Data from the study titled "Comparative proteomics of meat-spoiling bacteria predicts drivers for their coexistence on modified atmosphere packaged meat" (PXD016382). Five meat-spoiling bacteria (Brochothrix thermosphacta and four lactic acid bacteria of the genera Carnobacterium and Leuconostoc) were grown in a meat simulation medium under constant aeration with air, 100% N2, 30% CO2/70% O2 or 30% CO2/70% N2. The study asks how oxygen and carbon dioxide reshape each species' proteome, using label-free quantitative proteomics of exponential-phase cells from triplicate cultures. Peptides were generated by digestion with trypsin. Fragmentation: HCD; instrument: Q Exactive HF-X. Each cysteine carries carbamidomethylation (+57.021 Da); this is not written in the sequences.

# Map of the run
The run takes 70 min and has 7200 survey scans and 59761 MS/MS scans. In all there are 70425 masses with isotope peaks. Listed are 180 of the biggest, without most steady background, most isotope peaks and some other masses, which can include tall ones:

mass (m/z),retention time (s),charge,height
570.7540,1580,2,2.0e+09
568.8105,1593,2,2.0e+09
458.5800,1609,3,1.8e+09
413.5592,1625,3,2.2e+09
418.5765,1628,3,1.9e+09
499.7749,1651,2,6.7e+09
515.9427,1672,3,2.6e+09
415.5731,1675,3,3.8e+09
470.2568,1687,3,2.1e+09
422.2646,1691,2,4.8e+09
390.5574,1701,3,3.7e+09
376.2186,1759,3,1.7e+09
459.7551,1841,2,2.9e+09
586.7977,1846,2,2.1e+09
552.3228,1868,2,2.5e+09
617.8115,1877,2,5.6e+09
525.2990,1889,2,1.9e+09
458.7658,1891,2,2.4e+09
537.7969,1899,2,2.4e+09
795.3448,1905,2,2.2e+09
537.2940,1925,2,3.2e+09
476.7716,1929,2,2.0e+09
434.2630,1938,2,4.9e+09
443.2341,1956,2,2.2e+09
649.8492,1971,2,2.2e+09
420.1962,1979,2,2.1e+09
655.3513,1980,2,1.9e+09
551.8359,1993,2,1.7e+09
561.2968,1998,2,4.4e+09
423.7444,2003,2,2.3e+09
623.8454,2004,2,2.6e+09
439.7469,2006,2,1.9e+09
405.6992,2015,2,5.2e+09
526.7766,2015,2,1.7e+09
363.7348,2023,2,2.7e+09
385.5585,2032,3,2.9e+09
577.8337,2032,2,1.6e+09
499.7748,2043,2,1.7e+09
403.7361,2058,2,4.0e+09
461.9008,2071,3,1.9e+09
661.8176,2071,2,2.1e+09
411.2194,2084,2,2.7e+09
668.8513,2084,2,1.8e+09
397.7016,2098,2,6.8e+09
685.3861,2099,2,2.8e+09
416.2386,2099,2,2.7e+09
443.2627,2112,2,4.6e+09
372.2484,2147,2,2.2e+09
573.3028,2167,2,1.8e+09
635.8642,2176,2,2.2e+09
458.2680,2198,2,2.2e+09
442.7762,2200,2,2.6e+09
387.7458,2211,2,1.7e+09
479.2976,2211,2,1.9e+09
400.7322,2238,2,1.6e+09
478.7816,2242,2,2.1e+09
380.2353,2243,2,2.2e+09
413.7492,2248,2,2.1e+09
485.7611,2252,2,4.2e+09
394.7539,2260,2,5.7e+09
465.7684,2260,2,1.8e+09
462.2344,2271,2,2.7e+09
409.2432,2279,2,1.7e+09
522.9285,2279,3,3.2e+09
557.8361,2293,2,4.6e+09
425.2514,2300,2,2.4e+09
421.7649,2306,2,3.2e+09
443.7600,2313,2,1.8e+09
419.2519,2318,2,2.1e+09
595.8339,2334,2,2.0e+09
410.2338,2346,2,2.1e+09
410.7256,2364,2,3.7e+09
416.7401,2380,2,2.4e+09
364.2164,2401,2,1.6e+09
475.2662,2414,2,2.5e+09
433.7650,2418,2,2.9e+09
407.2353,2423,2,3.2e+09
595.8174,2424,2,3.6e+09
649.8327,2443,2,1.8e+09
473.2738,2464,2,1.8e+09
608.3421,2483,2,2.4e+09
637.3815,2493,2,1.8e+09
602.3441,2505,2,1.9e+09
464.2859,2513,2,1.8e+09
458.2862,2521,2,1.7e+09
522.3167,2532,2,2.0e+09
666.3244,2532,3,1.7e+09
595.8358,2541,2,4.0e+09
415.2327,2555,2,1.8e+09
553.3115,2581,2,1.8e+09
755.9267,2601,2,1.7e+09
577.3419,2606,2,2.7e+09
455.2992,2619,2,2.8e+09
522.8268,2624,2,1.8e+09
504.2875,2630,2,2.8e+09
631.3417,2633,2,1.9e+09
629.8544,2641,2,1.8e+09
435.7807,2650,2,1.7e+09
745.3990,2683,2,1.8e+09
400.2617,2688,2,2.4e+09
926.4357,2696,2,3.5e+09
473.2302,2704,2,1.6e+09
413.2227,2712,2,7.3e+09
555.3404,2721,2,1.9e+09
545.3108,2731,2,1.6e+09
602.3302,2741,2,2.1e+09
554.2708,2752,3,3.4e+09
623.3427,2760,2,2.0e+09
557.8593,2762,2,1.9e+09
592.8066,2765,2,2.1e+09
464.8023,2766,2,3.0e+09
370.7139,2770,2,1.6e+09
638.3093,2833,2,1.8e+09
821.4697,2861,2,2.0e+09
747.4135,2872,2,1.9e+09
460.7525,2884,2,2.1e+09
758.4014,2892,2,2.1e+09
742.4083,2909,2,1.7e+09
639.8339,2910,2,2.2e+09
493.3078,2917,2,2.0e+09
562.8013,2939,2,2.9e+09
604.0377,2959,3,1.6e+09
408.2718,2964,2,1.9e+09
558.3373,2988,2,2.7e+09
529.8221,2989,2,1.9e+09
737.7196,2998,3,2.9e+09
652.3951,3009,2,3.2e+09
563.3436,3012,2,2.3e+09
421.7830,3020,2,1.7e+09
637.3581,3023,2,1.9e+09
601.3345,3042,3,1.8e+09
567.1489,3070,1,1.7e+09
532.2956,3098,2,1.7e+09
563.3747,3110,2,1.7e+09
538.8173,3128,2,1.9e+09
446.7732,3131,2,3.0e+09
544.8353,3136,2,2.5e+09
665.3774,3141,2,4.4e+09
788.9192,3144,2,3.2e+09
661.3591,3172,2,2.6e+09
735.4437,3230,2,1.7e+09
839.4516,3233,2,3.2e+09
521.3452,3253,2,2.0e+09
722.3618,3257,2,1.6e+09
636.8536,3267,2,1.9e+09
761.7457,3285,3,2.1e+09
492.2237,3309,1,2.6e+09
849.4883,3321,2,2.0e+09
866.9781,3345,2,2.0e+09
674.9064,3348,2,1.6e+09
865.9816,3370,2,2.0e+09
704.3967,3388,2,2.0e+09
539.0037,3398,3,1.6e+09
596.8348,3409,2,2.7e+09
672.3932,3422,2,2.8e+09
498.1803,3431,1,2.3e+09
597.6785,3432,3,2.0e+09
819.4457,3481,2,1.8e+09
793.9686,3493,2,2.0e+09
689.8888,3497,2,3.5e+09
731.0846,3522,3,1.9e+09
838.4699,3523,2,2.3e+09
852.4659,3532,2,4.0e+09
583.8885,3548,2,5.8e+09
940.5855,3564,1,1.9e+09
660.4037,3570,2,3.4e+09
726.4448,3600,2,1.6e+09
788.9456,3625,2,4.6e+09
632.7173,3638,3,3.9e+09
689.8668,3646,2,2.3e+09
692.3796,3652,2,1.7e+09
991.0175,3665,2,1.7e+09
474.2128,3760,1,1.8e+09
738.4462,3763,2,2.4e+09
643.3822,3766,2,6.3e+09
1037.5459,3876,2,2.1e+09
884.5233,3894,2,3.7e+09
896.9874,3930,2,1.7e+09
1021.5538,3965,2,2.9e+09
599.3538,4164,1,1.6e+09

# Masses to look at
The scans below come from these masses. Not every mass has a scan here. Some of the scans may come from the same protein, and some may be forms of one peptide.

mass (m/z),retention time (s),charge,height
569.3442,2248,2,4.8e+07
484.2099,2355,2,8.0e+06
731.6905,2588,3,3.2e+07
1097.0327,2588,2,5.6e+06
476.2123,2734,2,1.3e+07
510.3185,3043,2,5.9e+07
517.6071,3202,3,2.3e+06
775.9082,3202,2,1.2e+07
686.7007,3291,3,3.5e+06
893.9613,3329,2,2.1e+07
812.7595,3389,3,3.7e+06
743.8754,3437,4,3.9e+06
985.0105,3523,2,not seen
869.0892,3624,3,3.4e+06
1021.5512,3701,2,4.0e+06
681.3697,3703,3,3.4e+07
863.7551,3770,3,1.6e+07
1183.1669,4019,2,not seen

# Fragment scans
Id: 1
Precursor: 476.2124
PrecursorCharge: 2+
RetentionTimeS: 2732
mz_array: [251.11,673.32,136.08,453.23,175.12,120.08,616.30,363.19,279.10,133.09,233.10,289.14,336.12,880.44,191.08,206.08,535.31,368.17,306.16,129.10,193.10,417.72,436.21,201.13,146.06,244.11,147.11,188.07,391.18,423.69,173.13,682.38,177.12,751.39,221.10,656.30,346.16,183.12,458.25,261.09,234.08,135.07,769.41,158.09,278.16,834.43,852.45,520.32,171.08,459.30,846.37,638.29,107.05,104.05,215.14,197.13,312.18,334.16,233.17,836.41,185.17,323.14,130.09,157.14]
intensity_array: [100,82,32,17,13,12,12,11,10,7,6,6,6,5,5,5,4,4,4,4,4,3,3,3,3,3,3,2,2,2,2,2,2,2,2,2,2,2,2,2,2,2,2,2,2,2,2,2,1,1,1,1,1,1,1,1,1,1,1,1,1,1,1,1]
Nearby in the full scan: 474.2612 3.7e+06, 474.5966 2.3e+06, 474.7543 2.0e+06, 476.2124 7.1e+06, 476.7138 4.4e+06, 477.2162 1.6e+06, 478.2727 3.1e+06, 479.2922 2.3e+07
Peptide call: DYGYFMR
Assignment confidence: 0.99
Protein: Uncharacterized protein (CNY62_09895, A0A1D2KBA2)
Peak assignments:
175.12,y1
306.16,y2
453.23,y3
616.30,y4
673.32,y5
279.10,b2
336.12,b3
158.09,y1-NH3
289.14,y2-NH3
656.30,y5-NH3
261.09,b2-H2O
251.11,a2
193.10,internal YG-CO
221.10,internal YG
368.17,internal GYF
104.05,immonium M
120.08,immonium F
136.08,immonium Y

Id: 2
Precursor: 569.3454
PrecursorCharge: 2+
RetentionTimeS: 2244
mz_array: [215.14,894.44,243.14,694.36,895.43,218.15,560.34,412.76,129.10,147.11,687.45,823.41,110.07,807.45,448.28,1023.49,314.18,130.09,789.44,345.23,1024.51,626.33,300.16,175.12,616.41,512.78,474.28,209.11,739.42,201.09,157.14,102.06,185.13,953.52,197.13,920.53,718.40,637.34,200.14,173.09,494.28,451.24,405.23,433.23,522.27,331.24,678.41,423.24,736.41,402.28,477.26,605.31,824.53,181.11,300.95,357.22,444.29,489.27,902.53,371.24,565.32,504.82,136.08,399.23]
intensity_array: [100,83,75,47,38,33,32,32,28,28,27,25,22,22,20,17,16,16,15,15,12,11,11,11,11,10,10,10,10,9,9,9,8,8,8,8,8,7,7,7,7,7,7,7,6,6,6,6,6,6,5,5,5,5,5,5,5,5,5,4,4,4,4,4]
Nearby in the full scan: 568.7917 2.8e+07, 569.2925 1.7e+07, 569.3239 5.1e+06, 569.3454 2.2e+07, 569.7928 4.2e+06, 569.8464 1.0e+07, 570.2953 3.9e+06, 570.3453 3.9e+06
Peptide call: ELAHATLAIAK
Assignment confidence: 0.99
Protein: TIGR01457 family HAD-type hydrolase (CNY62_08355, A0A1D2K067)
Peak assignments:
147.11,y1
218.15,y2
331.24,y3
402.28,y4
616.41,y6
687.45,y7
412.76,y8^2+
448.28,y9^2+
504.82,y10^2+
243.14,b2
314.18,b3
451.24,b4
522.27,b5
736.41,b7
807.45,b8
920.53,b9
129.10,y1-H2O
130.09,y1-NH3
200.14,y2-H2O
433.23,b4-H2O
605.31,b6-H2O
718.40,b7-H2O
789.44,b8-H2O
902.53,b9-H2O
102.06,a1
215.14,a2
423.24,a4
494.28,a5
560.34,precursor-H2O^2+
157.14,internal LA-CO
173.09,internal AT
181.11,internal AH-CO
185.13,internal LA
209.11,internal AH
357.22,internal ATLA
110.07,immonium H
Likely also present: LEAEGYEGIR/2 at m/z 568.79, with y1 175.12, y3 345.23, y4 474.28, y5 637.34, y6 694.36, y7 823.41, y8 894.44, y9 1023.49

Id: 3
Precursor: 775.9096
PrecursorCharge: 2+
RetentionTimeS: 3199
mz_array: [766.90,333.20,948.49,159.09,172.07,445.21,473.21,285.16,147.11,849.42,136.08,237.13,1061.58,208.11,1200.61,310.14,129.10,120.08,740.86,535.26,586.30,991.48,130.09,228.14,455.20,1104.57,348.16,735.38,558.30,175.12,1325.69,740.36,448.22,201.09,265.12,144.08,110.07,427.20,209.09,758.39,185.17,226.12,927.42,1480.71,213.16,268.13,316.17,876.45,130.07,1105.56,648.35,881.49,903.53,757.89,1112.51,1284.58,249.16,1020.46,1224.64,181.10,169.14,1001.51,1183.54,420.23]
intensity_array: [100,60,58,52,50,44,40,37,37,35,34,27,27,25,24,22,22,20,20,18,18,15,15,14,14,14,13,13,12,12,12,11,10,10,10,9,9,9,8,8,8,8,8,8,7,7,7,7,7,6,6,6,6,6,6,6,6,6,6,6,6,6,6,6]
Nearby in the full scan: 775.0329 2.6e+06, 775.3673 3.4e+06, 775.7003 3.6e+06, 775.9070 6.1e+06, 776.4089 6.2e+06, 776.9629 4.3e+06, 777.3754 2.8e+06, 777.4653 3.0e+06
Peptide call: QPTYIVNSLSDWK
Assignment confidence: 0.99
Protein: TIGR01457 family HAD-type hydrolase (CNY62_08355, A0A1D2K067)
Peak assignments:
147.11,y1
333.20,y2
448.22,y3
535.26,y4
648.35,y5
735.38,y6
849.42,y7
948.49,y8
1061.58,y9
1224.64,y10
1325.69,y11
226.12,b2
129.10,y1-H2O
130.09,y1-NH3
316.17,y2-NH3
208.11,b2-H2O
209.09,b2-NH3
310.14,b3-NH3
473.21,b4-NH3
586.30,b5-NH3
1200.61,b11-H2O
766.90,precursor-H2O^2+
185.17,internal IV-CO
213.16,internal IV
237.13,internal TY-CO
265.12,internal TY
136.08,immonium Y
159.09,immonium W

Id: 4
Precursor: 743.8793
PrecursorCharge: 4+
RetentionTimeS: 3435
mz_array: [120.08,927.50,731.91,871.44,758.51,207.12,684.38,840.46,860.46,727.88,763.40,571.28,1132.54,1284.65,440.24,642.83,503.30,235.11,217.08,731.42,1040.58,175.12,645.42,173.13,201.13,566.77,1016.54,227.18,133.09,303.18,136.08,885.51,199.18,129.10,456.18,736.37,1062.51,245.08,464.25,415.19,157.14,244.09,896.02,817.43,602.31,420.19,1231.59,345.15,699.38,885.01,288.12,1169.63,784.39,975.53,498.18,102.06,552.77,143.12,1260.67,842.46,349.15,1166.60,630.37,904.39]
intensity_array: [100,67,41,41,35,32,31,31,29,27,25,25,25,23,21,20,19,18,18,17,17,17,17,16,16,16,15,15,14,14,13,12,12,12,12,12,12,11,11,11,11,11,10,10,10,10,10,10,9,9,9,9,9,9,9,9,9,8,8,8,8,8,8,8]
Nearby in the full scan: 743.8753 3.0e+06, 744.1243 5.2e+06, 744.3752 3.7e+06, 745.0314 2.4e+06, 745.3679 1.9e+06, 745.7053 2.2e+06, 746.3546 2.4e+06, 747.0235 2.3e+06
Peptide call: FSNAINHYNAVSEAGIDEISGVLMHQR
Assignment confidence: 0.90
Protein: Uncharacterized protein (CNY62_09895, A0A1D2KBA2)
Peak assignments:
175.12,y1
303.18,y2
440.24,y3
571.28,y4
684.38,y5
840.46,y7
927.50,y8
464.25,y8^2+
1040.58,y9
1169.63,y10
1284.65,y11
642.83,y11^2+
699.38,y12^2+
727.88,y13^2+
763.40,y14^2+
871.44,y16^2+
235.11,b2
349.15,b3
420.19,b4
784.39,b7
1132.54,b10
566.77,b10^2+
1231.59,b11
207.12,a2
173.13,internal IS-CO
201.13,internal IS
217.08,internal SE
245.08,internal DE
288.12,internal SEA
345.15,internal SEAG
415.19,internal GIDE
102.06,immonium E
120.08,immonium F
136.08,immonium Y
Likely also present: HPIIALLPDQNGVEDLGGTLR/3 at m/z 743.42, with y5 503.30, b6 645.42, b7 758.51, y8 860.46

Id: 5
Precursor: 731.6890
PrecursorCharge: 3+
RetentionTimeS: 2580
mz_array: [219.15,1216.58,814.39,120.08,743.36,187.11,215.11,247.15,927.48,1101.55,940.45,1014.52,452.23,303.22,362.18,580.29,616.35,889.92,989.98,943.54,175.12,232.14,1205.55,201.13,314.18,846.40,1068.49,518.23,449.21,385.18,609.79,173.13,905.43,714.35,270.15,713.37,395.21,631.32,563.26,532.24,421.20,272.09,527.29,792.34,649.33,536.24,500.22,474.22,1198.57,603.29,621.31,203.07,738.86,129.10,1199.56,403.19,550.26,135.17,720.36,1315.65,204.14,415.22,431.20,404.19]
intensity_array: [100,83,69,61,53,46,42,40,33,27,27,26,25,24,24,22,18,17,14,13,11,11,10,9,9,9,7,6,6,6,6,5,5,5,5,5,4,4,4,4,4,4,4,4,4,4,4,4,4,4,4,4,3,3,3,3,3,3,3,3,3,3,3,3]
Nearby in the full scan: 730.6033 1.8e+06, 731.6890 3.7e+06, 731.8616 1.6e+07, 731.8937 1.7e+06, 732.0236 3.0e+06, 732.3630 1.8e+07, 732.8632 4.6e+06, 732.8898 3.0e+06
Peptide call: DVVTSSQATVHYLNEQGCGK
Assignment confidence: 0.99
Protein: TIGR01457 family HAD-type hydrolase (CNY62_08355, A0A1D2K067)
Peak assignments:
204.14,y2
792.34,y7
905.43,y8
1068.49,y9
1205.55,y10
603.29,y10^2+
738.86,y13^2+
846.40,y15^2+
889.92,y16^2+
940.45,y17^2+
989.98,y18^2+
215.11,b2
314.18,b3
415.22,b4
129.10,y1-H2O
814.39,b15-NH3^2+
187.11,a2
Likely also present: FVDSSLAYQGYGR/2 at m/z 731.86, with y1 175.12, y2 232.14, b2 247.15, b3 362.18, y3 395.21, b4 449.21, y4 452.23, b5 536.24, y5 580.29, b6 649.33, b7 720.36, y6 743.36, y8 927.48, y9 1014.52, y10 1101.55, y11 1216.58, y12 1315.65

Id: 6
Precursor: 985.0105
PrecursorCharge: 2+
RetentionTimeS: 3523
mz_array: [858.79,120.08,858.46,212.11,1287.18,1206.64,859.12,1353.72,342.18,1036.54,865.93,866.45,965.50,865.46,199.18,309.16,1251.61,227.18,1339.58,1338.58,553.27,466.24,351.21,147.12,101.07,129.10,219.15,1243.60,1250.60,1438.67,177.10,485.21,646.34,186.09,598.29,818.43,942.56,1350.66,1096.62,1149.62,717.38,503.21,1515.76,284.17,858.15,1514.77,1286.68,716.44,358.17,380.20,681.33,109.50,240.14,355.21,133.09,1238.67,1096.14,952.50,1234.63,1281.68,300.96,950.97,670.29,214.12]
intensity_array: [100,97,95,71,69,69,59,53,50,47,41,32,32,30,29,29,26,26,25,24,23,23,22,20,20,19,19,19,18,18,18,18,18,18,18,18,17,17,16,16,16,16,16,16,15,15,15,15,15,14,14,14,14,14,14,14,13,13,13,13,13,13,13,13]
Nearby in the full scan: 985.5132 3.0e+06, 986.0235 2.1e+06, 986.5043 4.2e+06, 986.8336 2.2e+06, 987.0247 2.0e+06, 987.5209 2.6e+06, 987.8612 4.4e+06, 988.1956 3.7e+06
Peptide call: ANTDTLFGLAFTAYQAHK
Assignment confidence: 0.99
Protein: Uncharacterized protein (CNY62_09895, A0A1D2KBA2)
Peak assignments:
147.12,y1
284.17,y2
355.21,y3
646.34,y5
717.38,y6
818.43,y7
965.50,y8
1036.54,y9
1149.62,y10
1206.64,y11
1353.72,y12
186.09,b2
503.21,b5
129.10,y1-H2O
485.21,b5-H2O
598.29,b6-H2O
1234.63,b12-H2O
101.07,immonium Q
120.08,immonium F

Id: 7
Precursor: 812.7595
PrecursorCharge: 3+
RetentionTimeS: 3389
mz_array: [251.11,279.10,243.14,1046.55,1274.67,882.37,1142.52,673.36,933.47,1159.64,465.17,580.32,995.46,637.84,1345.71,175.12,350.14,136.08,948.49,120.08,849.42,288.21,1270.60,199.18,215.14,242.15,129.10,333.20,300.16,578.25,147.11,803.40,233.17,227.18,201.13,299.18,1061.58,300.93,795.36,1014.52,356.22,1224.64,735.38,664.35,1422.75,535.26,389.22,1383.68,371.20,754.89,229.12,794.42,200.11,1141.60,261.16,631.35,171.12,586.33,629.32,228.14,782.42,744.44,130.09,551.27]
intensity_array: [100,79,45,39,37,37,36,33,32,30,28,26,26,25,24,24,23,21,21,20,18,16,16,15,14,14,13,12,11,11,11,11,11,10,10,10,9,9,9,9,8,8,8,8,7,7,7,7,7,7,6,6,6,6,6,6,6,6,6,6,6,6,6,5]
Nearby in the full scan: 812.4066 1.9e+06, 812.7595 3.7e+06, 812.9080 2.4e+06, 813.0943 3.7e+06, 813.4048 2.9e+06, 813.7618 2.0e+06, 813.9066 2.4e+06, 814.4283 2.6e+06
Relative to scan 3, this peptide measures about 885.45 Da heavier. Shared peaks include that scan's y1, y2, y4, y6, y7, y8, y9 and y10.
Peptide call: ADLETVEKQPTYIVNSLSDWK
Assignment confidence: 0.90
Protein: TIGR01457 family HAD-type hydrolase (CNY62_08355, A0A1D2K067)
Peak assignments:
147.11,y1
333.20,y2
535.26,y4
735.38,y6
849.42,y7
948.49,y8
1061.58,y9
1224.64,y10
1422.75,y12
300.16,b3
629.32,b6
1014.52,b9
794.42,b14^2+
129.10,y1-H2O
130.09,y1-NH3
136.08,immonium Y
Likely also present: IEIQFLSEDDFNR/2 at m/z 813.40, with y1 175.12, b2 243.14, b3 356.22, y4 551.27, b5 631.35, b6 744.44, y7 882.37, y8 995.46, y9 1142.52

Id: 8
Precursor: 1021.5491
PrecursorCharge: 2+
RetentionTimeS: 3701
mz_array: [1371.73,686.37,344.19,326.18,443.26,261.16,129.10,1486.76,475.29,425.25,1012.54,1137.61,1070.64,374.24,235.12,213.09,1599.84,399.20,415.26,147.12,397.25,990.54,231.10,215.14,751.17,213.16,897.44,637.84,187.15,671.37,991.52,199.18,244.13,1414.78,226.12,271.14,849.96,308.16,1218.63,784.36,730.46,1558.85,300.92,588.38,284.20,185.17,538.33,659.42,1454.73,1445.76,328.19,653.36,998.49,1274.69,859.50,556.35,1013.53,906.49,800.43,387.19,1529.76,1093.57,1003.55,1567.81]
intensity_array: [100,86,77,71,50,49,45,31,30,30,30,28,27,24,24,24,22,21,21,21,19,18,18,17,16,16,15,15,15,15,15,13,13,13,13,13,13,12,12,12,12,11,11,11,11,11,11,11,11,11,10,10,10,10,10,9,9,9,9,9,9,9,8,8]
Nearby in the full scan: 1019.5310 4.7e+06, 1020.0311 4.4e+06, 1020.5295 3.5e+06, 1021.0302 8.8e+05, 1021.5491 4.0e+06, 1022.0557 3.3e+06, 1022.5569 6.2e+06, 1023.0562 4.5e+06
Peptide call: ETLVLDPHFMEAALTLNK
Assignment confidence: 0.99
Protein: Uncharacterized protein (CNY62_09895, A0A1D2KBA2)
Peak assignments:
147.12,y1
261.16,y2
374.24,y3
475.29,y4
588.38,y5
659.42,y6
730.46,y7
859.50,y8
990.54,y9
1137.61,y10
637.84,y11^2+
1371.73,y12
686.37,y12^2+
1486.76,y13
1599.84,y14
800.43,y14^2+
849.96,y15^2+
231.10,b2
344.19,b3
443.26,b4
556.35,b5
671.37,b6
1454.73,b13
1567.81,b14
129.10,y1-H2O
244.13,y2-NH3
213.09,b2-H2O
326.18,b3-H2O
425.25,b4-H2O
538.33,b5-H2O
653.36,b6-H2O
415.26,a4
1012.54,precursor-H2O^2+
185.17,internal LV-CO
187.15,internal TL-CO
213.16,internal LV
215.14,internal TL
235.12,internal PH
328.19,internal VLD

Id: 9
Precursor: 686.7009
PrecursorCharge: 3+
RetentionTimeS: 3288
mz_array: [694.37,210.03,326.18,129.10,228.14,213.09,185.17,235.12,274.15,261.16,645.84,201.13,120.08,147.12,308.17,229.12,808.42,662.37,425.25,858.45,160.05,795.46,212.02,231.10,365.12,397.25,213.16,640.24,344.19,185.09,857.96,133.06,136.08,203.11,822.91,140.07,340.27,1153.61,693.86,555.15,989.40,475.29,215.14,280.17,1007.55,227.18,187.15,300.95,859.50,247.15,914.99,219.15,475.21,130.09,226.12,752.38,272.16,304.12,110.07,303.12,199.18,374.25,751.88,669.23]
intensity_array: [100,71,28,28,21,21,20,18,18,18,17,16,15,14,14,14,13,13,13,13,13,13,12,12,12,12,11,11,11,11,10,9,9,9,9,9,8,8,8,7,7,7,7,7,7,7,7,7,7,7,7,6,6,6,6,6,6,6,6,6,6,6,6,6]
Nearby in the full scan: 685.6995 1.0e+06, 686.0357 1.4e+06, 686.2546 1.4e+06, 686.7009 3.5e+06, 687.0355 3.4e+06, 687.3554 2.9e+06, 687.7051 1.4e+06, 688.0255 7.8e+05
Relative to scan 8, the neutral mass is about 16.00 Da heavier. Shared peaks include scan 8's b2, b3, y1, y2, y3, y4 and y8. Shifted by that mass, divided by the ion's charge: that scan's y10 to 1153.61, y11^2+ to 645.84, y12^2+ to 694.37, y14^2+ to 808.42, y15^2+ to 857.96.
Peptide call: ETLVLDPHFM[Oxidation]EAALTLNK
Assignment confidence: 0.99
Protein: Uncharacterized protein (CNY62_09895, A0A1D2KBA2)
Peak assignments:
147.12,y1
261.16,y2
374.25,y3
475.29,y4
859.50,y8
1153.61,y10
645.84,y11^2+
694.37,y12^2+
751.88,y13^2+
808.42,y14^2+
857.96,y15^2+
231.10,b2
344.19,b3
129.10,y1-H2O
130.09,y1-NH3
662.37,y12-CH4SO^2+
213.09,b2-H2O
326.18,b3-H2O
425.25,b4-H2O
203.11,a2
110.07,immonium H
120.08,immonium F
752.38,y13^2+ isotope

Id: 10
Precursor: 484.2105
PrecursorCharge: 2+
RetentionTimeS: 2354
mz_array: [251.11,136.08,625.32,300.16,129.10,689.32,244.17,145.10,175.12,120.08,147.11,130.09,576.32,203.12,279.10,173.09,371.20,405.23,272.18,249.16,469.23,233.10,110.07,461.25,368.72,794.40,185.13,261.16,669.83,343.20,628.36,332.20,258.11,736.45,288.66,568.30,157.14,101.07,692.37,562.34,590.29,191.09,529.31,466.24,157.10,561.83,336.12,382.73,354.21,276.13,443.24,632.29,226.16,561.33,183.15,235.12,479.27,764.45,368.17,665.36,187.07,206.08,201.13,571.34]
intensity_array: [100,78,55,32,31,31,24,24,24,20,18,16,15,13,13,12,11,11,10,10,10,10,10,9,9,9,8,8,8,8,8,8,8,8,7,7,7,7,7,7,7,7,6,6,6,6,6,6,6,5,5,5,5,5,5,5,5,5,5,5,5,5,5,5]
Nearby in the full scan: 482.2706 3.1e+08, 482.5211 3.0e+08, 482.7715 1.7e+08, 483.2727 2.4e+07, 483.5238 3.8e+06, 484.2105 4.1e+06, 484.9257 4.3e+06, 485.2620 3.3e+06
Against scan 1, this peptide measures about 16.00 Da heavier. The peaks in common include scan 1's b2, b3 and y1. Moved by the same mass: that scan's y3 to 469.23, y4 to 632.29, y5 to 689.32.
Peptide call: DYGYFM[Oxidation]R
Assignment confidence: 0.85
Protein: Uncharacterized protein (CNY62_09895, A0A1D2KBA2)
Peak assignments:
175.12,y1
469.23,y3
632.29,y4
689.32,y5
279.10,b2
336.12,b3
405.23,y3-CH4SO
568.30,y4-CH4SO
625.32,y5-CH4SO
251.11,a2
120.08,immonium F
136.08,immonium Y
Likely also present: LPGDKDYSPFAGGK/3 at m/z 484.59, with y1 147.11, y3 261.16, y4 332.20, y5 479.27, y6 576.32

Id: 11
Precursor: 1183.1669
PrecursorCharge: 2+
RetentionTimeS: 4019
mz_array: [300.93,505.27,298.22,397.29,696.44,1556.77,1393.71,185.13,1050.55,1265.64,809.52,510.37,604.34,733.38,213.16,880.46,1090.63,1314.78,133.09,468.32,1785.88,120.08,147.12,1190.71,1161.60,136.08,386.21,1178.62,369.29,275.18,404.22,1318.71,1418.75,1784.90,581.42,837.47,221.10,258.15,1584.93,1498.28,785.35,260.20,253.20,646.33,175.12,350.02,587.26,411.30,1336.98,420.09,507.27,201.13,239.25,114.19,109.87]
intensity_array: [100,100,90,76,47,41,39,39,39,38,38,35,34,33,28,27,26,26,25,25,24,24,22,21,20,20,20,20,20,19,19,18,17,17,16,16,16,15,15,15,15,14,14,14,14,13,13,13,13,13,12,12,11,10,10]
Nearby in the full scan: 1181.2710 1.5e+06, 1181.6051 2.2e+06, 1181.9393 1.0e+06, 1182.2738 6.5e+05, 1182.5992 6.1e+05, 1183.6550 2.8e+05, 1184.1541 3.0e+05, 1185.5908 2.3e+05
Peptide call: ALLVLADLYQSQGLFEVTEQK
Assignment confidence: 0.90
Protein: Uncharacterized protein (CNY62_09895, A0A1D2KBA2)
Peak assignments:
147.12,y1
275.18,y2
404.22,y3
505.27,y4
604.34,y5
733.38,y6
880.46,y7
1050.55,y9
1178.62,y10
1265.64,y11
1393.71,y12
1556.77,y13
1784.90,y15
185.13,b2
298.22,b3
397.29,b4
510.37,b5
581.42,b6
696.44,b7
809.52,b8
258.15,y2-NH3
386.21,y3-H2O
1161.60,y10-NH3
201.13,internal VT
213.16,internal LV
120.08,immonium F
136.08,immonium Y

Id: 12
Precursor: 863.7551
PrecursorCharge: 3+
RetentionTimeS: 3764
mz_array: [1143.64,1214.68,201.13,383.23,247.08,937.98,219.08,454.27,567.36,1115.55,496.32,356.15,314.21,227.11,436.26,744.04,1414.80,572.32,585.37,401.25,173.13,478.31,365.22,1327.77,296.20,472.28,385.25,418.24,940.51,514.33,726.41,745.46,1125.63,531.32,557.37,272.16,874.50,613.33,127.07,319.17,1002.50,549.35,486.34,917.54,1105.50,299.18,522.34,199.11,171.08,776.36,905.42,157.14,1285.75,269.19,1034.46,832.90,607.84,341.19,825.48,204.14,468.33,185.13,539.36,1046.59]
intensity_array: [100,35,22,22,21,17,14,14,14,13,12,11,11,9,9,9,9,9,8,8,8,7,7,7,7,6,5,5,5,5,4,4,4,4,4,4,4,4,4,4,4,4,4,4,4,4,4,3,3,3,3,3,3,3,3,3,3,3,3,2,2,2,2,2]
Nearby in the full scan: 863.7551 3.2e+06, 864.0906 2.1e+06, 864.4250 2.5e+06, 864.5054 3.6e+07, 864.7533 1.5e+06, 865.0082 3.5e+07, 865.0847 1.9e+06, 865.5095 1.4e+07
Peptide call: DMLPEEPIIDFALAEHYNQMGR
Assignment confidence: 0.90
Protein: Uncharacterized protein (CNY62_09895, A0A1D2KBA2)
Peak assignments:
905.42,y7
1034.46,y8
1105.50,y9
776.36,y13^2+
832.90,y14^2+
937.98,y16^2+
1002.50,y17^2+
1115.55,y19^2+
744.04,y19^3+
247.08,b2
219.08,a2
Likely also present: SLLSLAPETATLIVDGK/2 at m/z 864.51, with b2 201.13, y2 204.14, b3 314.21, y3 319.17, b4 401.25, y4 418.24, b5 514.33, y5 531.32, b6 585.37, y7 745.46, y9 917.54, y10 1046.59, y11 1143.64, y12 1214.68, y13 1327.77, y14 1414.80

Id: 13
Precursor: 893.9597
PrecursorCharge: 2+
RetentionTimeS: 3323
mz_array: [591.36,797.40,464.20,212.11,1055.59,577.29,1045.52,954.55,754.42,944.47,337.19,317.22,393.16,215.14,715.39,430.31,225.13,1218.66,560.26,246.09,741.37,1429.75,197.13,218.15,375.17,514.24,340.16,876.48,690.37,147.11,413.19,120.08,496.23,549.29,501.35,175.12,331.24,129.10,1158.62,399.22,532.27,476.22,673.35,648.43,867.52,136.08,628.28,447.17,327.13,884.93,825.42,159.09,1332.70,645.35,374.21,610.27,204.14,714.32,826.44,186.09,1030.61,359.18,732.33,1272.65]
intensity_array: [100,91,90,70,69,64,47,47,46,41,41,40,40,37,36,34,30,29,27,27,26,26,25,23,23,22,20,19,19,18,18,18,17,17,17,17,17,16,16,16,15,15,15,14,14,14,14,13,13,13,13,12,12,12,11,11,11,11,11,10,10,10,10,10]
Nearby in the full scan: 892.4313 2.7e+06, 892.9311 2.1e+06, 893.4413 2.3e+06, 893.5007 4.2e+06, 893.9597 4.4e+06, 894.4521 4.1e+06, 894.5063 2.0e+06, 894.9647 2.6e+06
Peptide call: ELDPNYTSLYPYLAK
Assignment confidence: 0.99
Protein: Uncharacterized protein (CNY62_09895, A0A1D2KBA2)
Peak assignments:
147.11,y1
218.15,y2
331.24,y3
591.36,y5
754.42,y6
867.52,y7
954.55,y8
1055.59,y9
1218.66,y10
1332.70,y11
1429.75,y12
715.39,y12^2+
732.33,b6
129.10,y1-H2O
225.13,b2-H2O
340.16,b3-H2O
714.32,b6-H2O
215.14,a2
327.13,internal DPN
374.21,internal LYP
375.17,internal PNY
476.22,internal PNYT
136.08,immonium Y

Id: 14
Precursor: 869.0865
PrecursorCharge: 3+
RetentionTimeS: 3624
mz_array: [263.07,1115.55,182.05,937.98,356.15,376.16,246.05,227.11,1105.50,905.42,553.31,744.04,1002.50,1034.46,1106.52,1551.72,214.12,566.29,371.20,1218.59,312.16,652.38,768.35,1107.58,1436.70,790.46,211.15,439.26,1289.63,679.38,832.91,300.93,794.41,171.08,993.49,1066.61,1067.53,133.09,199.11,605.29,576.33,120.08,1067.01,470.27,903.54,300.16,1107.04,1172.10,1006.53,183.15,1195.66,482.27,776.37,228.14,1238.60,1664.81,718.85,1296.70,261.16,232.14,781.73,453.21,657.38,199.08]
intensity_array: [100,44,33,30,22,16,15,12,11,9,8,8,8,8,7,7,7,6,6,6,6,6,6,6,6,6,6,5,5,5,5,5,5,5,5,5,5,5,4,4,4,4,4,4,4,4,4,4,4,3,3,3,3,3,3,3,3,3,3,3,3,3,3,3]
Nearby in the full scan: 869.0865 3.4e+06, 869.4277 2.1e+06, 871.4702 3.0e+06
Compared with scan 12, this peptide measures about 15.99 Da heavier. Recurring here: that scan's y8, y9, y13^2+, y14^2+, y16^2+, y17^2+, y19^2+ and y19^3+. Moved by the same mass: scan 12's b2 to 263.07.
Peptide call: DM[Oxidation]LPEEPIIDFALAEHYNQMGR
Assignment confidence: 0.99
Protein: Uncharacterized protein (CNY62_09895, A0A1D2KBA2)
Peak assignments:
232.14,y2
605.29,y5
768.35,y6
905.42,y7
453.21,y7^2+
1034.46,y8
1105.50,y9
1218.59,y10
1289.63,y11
1436.70,y12
718.85,y12^2+
1551.72,y13
776.37,y13^2+
1664.81,y14
832.91,y14^2+
937.98,y16^2+
1002.50,y17^2+
1067.01,y18^2+
1115.55,y19^2+
744.04,y19^3+
1172.10,y20^2+
781.73,y20^3+
263.07,b2
376.16,b3
993.49,y17-H2O^2+
1107.04,y19-NH3^2+
199.08,b2-CH4SO
312.16,b3-CH4SO
183.15,internal LP-CO
199.11,internal PE-CO
211.15,internal LP
227.11,internal PE
356.15,internal PEE
439.26,internal PIID
566.29,internal PEEPI
679.38,internal PEEPII
120.08,immonium F

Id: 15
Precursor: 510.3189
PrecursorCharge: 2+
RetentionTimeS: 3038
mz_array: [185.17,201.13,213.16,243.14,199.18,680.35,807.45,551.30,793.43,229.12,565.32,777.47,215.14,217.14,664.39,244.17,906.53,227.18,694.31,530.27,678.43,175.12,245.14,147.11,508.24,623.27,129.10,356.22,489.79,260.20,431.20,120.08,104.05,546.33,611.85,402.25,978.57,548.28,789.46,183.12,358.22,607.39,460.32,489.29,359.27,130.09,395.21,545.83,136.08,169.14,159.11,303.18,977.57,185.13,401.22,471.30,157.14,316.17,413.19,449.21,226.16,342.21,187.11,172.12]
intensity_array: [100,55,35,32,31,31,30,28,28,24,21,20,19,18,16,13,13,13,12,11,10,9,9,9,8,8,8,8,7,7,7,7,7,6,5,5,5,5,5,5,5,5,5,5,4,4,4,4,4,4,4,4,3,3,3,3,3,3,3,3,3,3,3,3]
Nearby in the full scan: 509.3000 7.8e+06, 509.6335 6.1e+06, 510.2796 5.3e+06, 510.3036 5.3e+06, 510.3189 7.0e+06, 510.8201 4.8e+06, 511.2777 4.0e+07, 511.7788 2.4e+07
Peptide call: LVEAFTVIK
Assignment confidence: 0.99
Protein: Uncharacterized protein (CNY62_09895, A0A1D2KBA2)
Peak assignments:
147.11,y1
260.20,y2
359.27,y3
460.32,y4
607.39,y5
678.43,y6
213.16,b2
342.21,b3
129.10,y1-H2O
130.09,y1-NH3
789.46,y7-H2O
185.17,a2
449.21,internal EAFT
120.08,immonium F

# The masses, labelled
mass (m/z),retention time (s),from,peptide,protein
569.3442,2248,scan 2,ELAHATLAIAK,TIGR01457 family HAD-type hydrolase (A0A1D2K067)
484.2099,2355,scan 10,DYGYFM[Oxidation]R,Uncharacterized protein (A0A1D2KBA2)
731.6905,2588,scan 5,DVVTSSQATVHYLNEQGCGK,TIGR01457 family HAD-type hydrolase (A0A1D2K067)
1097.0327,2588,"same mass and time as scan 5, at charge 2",DVVTSSQATVHYLNEQGCGK,TIGR01457 family HAD-type hydrolase (A0A1D2K067)
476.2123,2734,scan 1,DYGYFMR,Uncharacterized protein (A0A1D2KBA2)
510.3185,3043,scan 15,LVEAFTVIK,Uncharacterized protein (A0A1D2KBA2)
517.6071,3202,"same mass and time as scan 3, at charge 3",QPTYIVNSLSDWK,TIGR01457 family HAD-type hydrolase (A0A1D2K067)
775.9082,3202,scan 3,QPTYIVNSLSDWK,TIGR01457 family HAD-type hydrolase (A0A1D2K067)
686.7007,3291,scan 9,ETLVLDPHFM[Oxidation]EAALTLNK,Uncharacterized protein (A0A1D2KBA2)
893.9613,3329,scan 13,ELDPNYTSLYPYLAK,Uncharacterized protein (A0A1D2KBA2)
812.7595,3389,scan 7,ADLETVEKQPTYIVNSLSDWK,TIGR01457 family HAD-type hydrolase (A0A1D2K067)
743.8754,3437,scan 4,FSNAINHYNAVSEAGIDEISGVLMHQR,Uncharacterized protein (A0A1D2KBA2)
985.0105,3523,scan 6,ANTDTLFGLAFTAYQAHK,Uncharacterized protein (A0A1D2KBA2)
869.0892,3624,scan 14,DM[Oxidation]LPEEPIIDFALAEHYNQMGR,Uncharacterized protein (A0A1D2KBA2)
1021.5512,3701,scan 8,ETLVLDPHFMEAALTLNK,Uncharacterized protein (A0A1D2KBA2)
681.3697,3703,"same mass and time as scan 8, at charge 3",ETLVLDPHFMEAALTLNK,Uncharacterized protein (A0A1D2KBA2)
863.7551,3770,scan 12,DMLPEEPIIDFALAEHYNQMGR,Uncharacterized protein (A0A1D2KBA2)
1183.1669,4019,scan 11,ALLVLADLYQSQGLFEVTEQK,Uncharacterized protein (A0A1D2KBA2)

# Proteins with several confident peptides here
- Scans 1, 4, 6, 8, 9, 10, 11, 12, 13, 14 and 15: 8 peptides of Uncharacterized protein (CNY62_09895, A0A1D2KBA2). These scans cover residues 102-122, 128-176, 202-219, 232-246, 254-262, 297-314 and 380-386 of its 422 residues.
- Scans 2, 3, 5 and 7: 4 peptides of TIGR01457 family HAD-type hydrolase (CNY62_08355, A0A1D2K067). These scans cover residues 68-87, 128-138 and 233-253 of its 254 residues.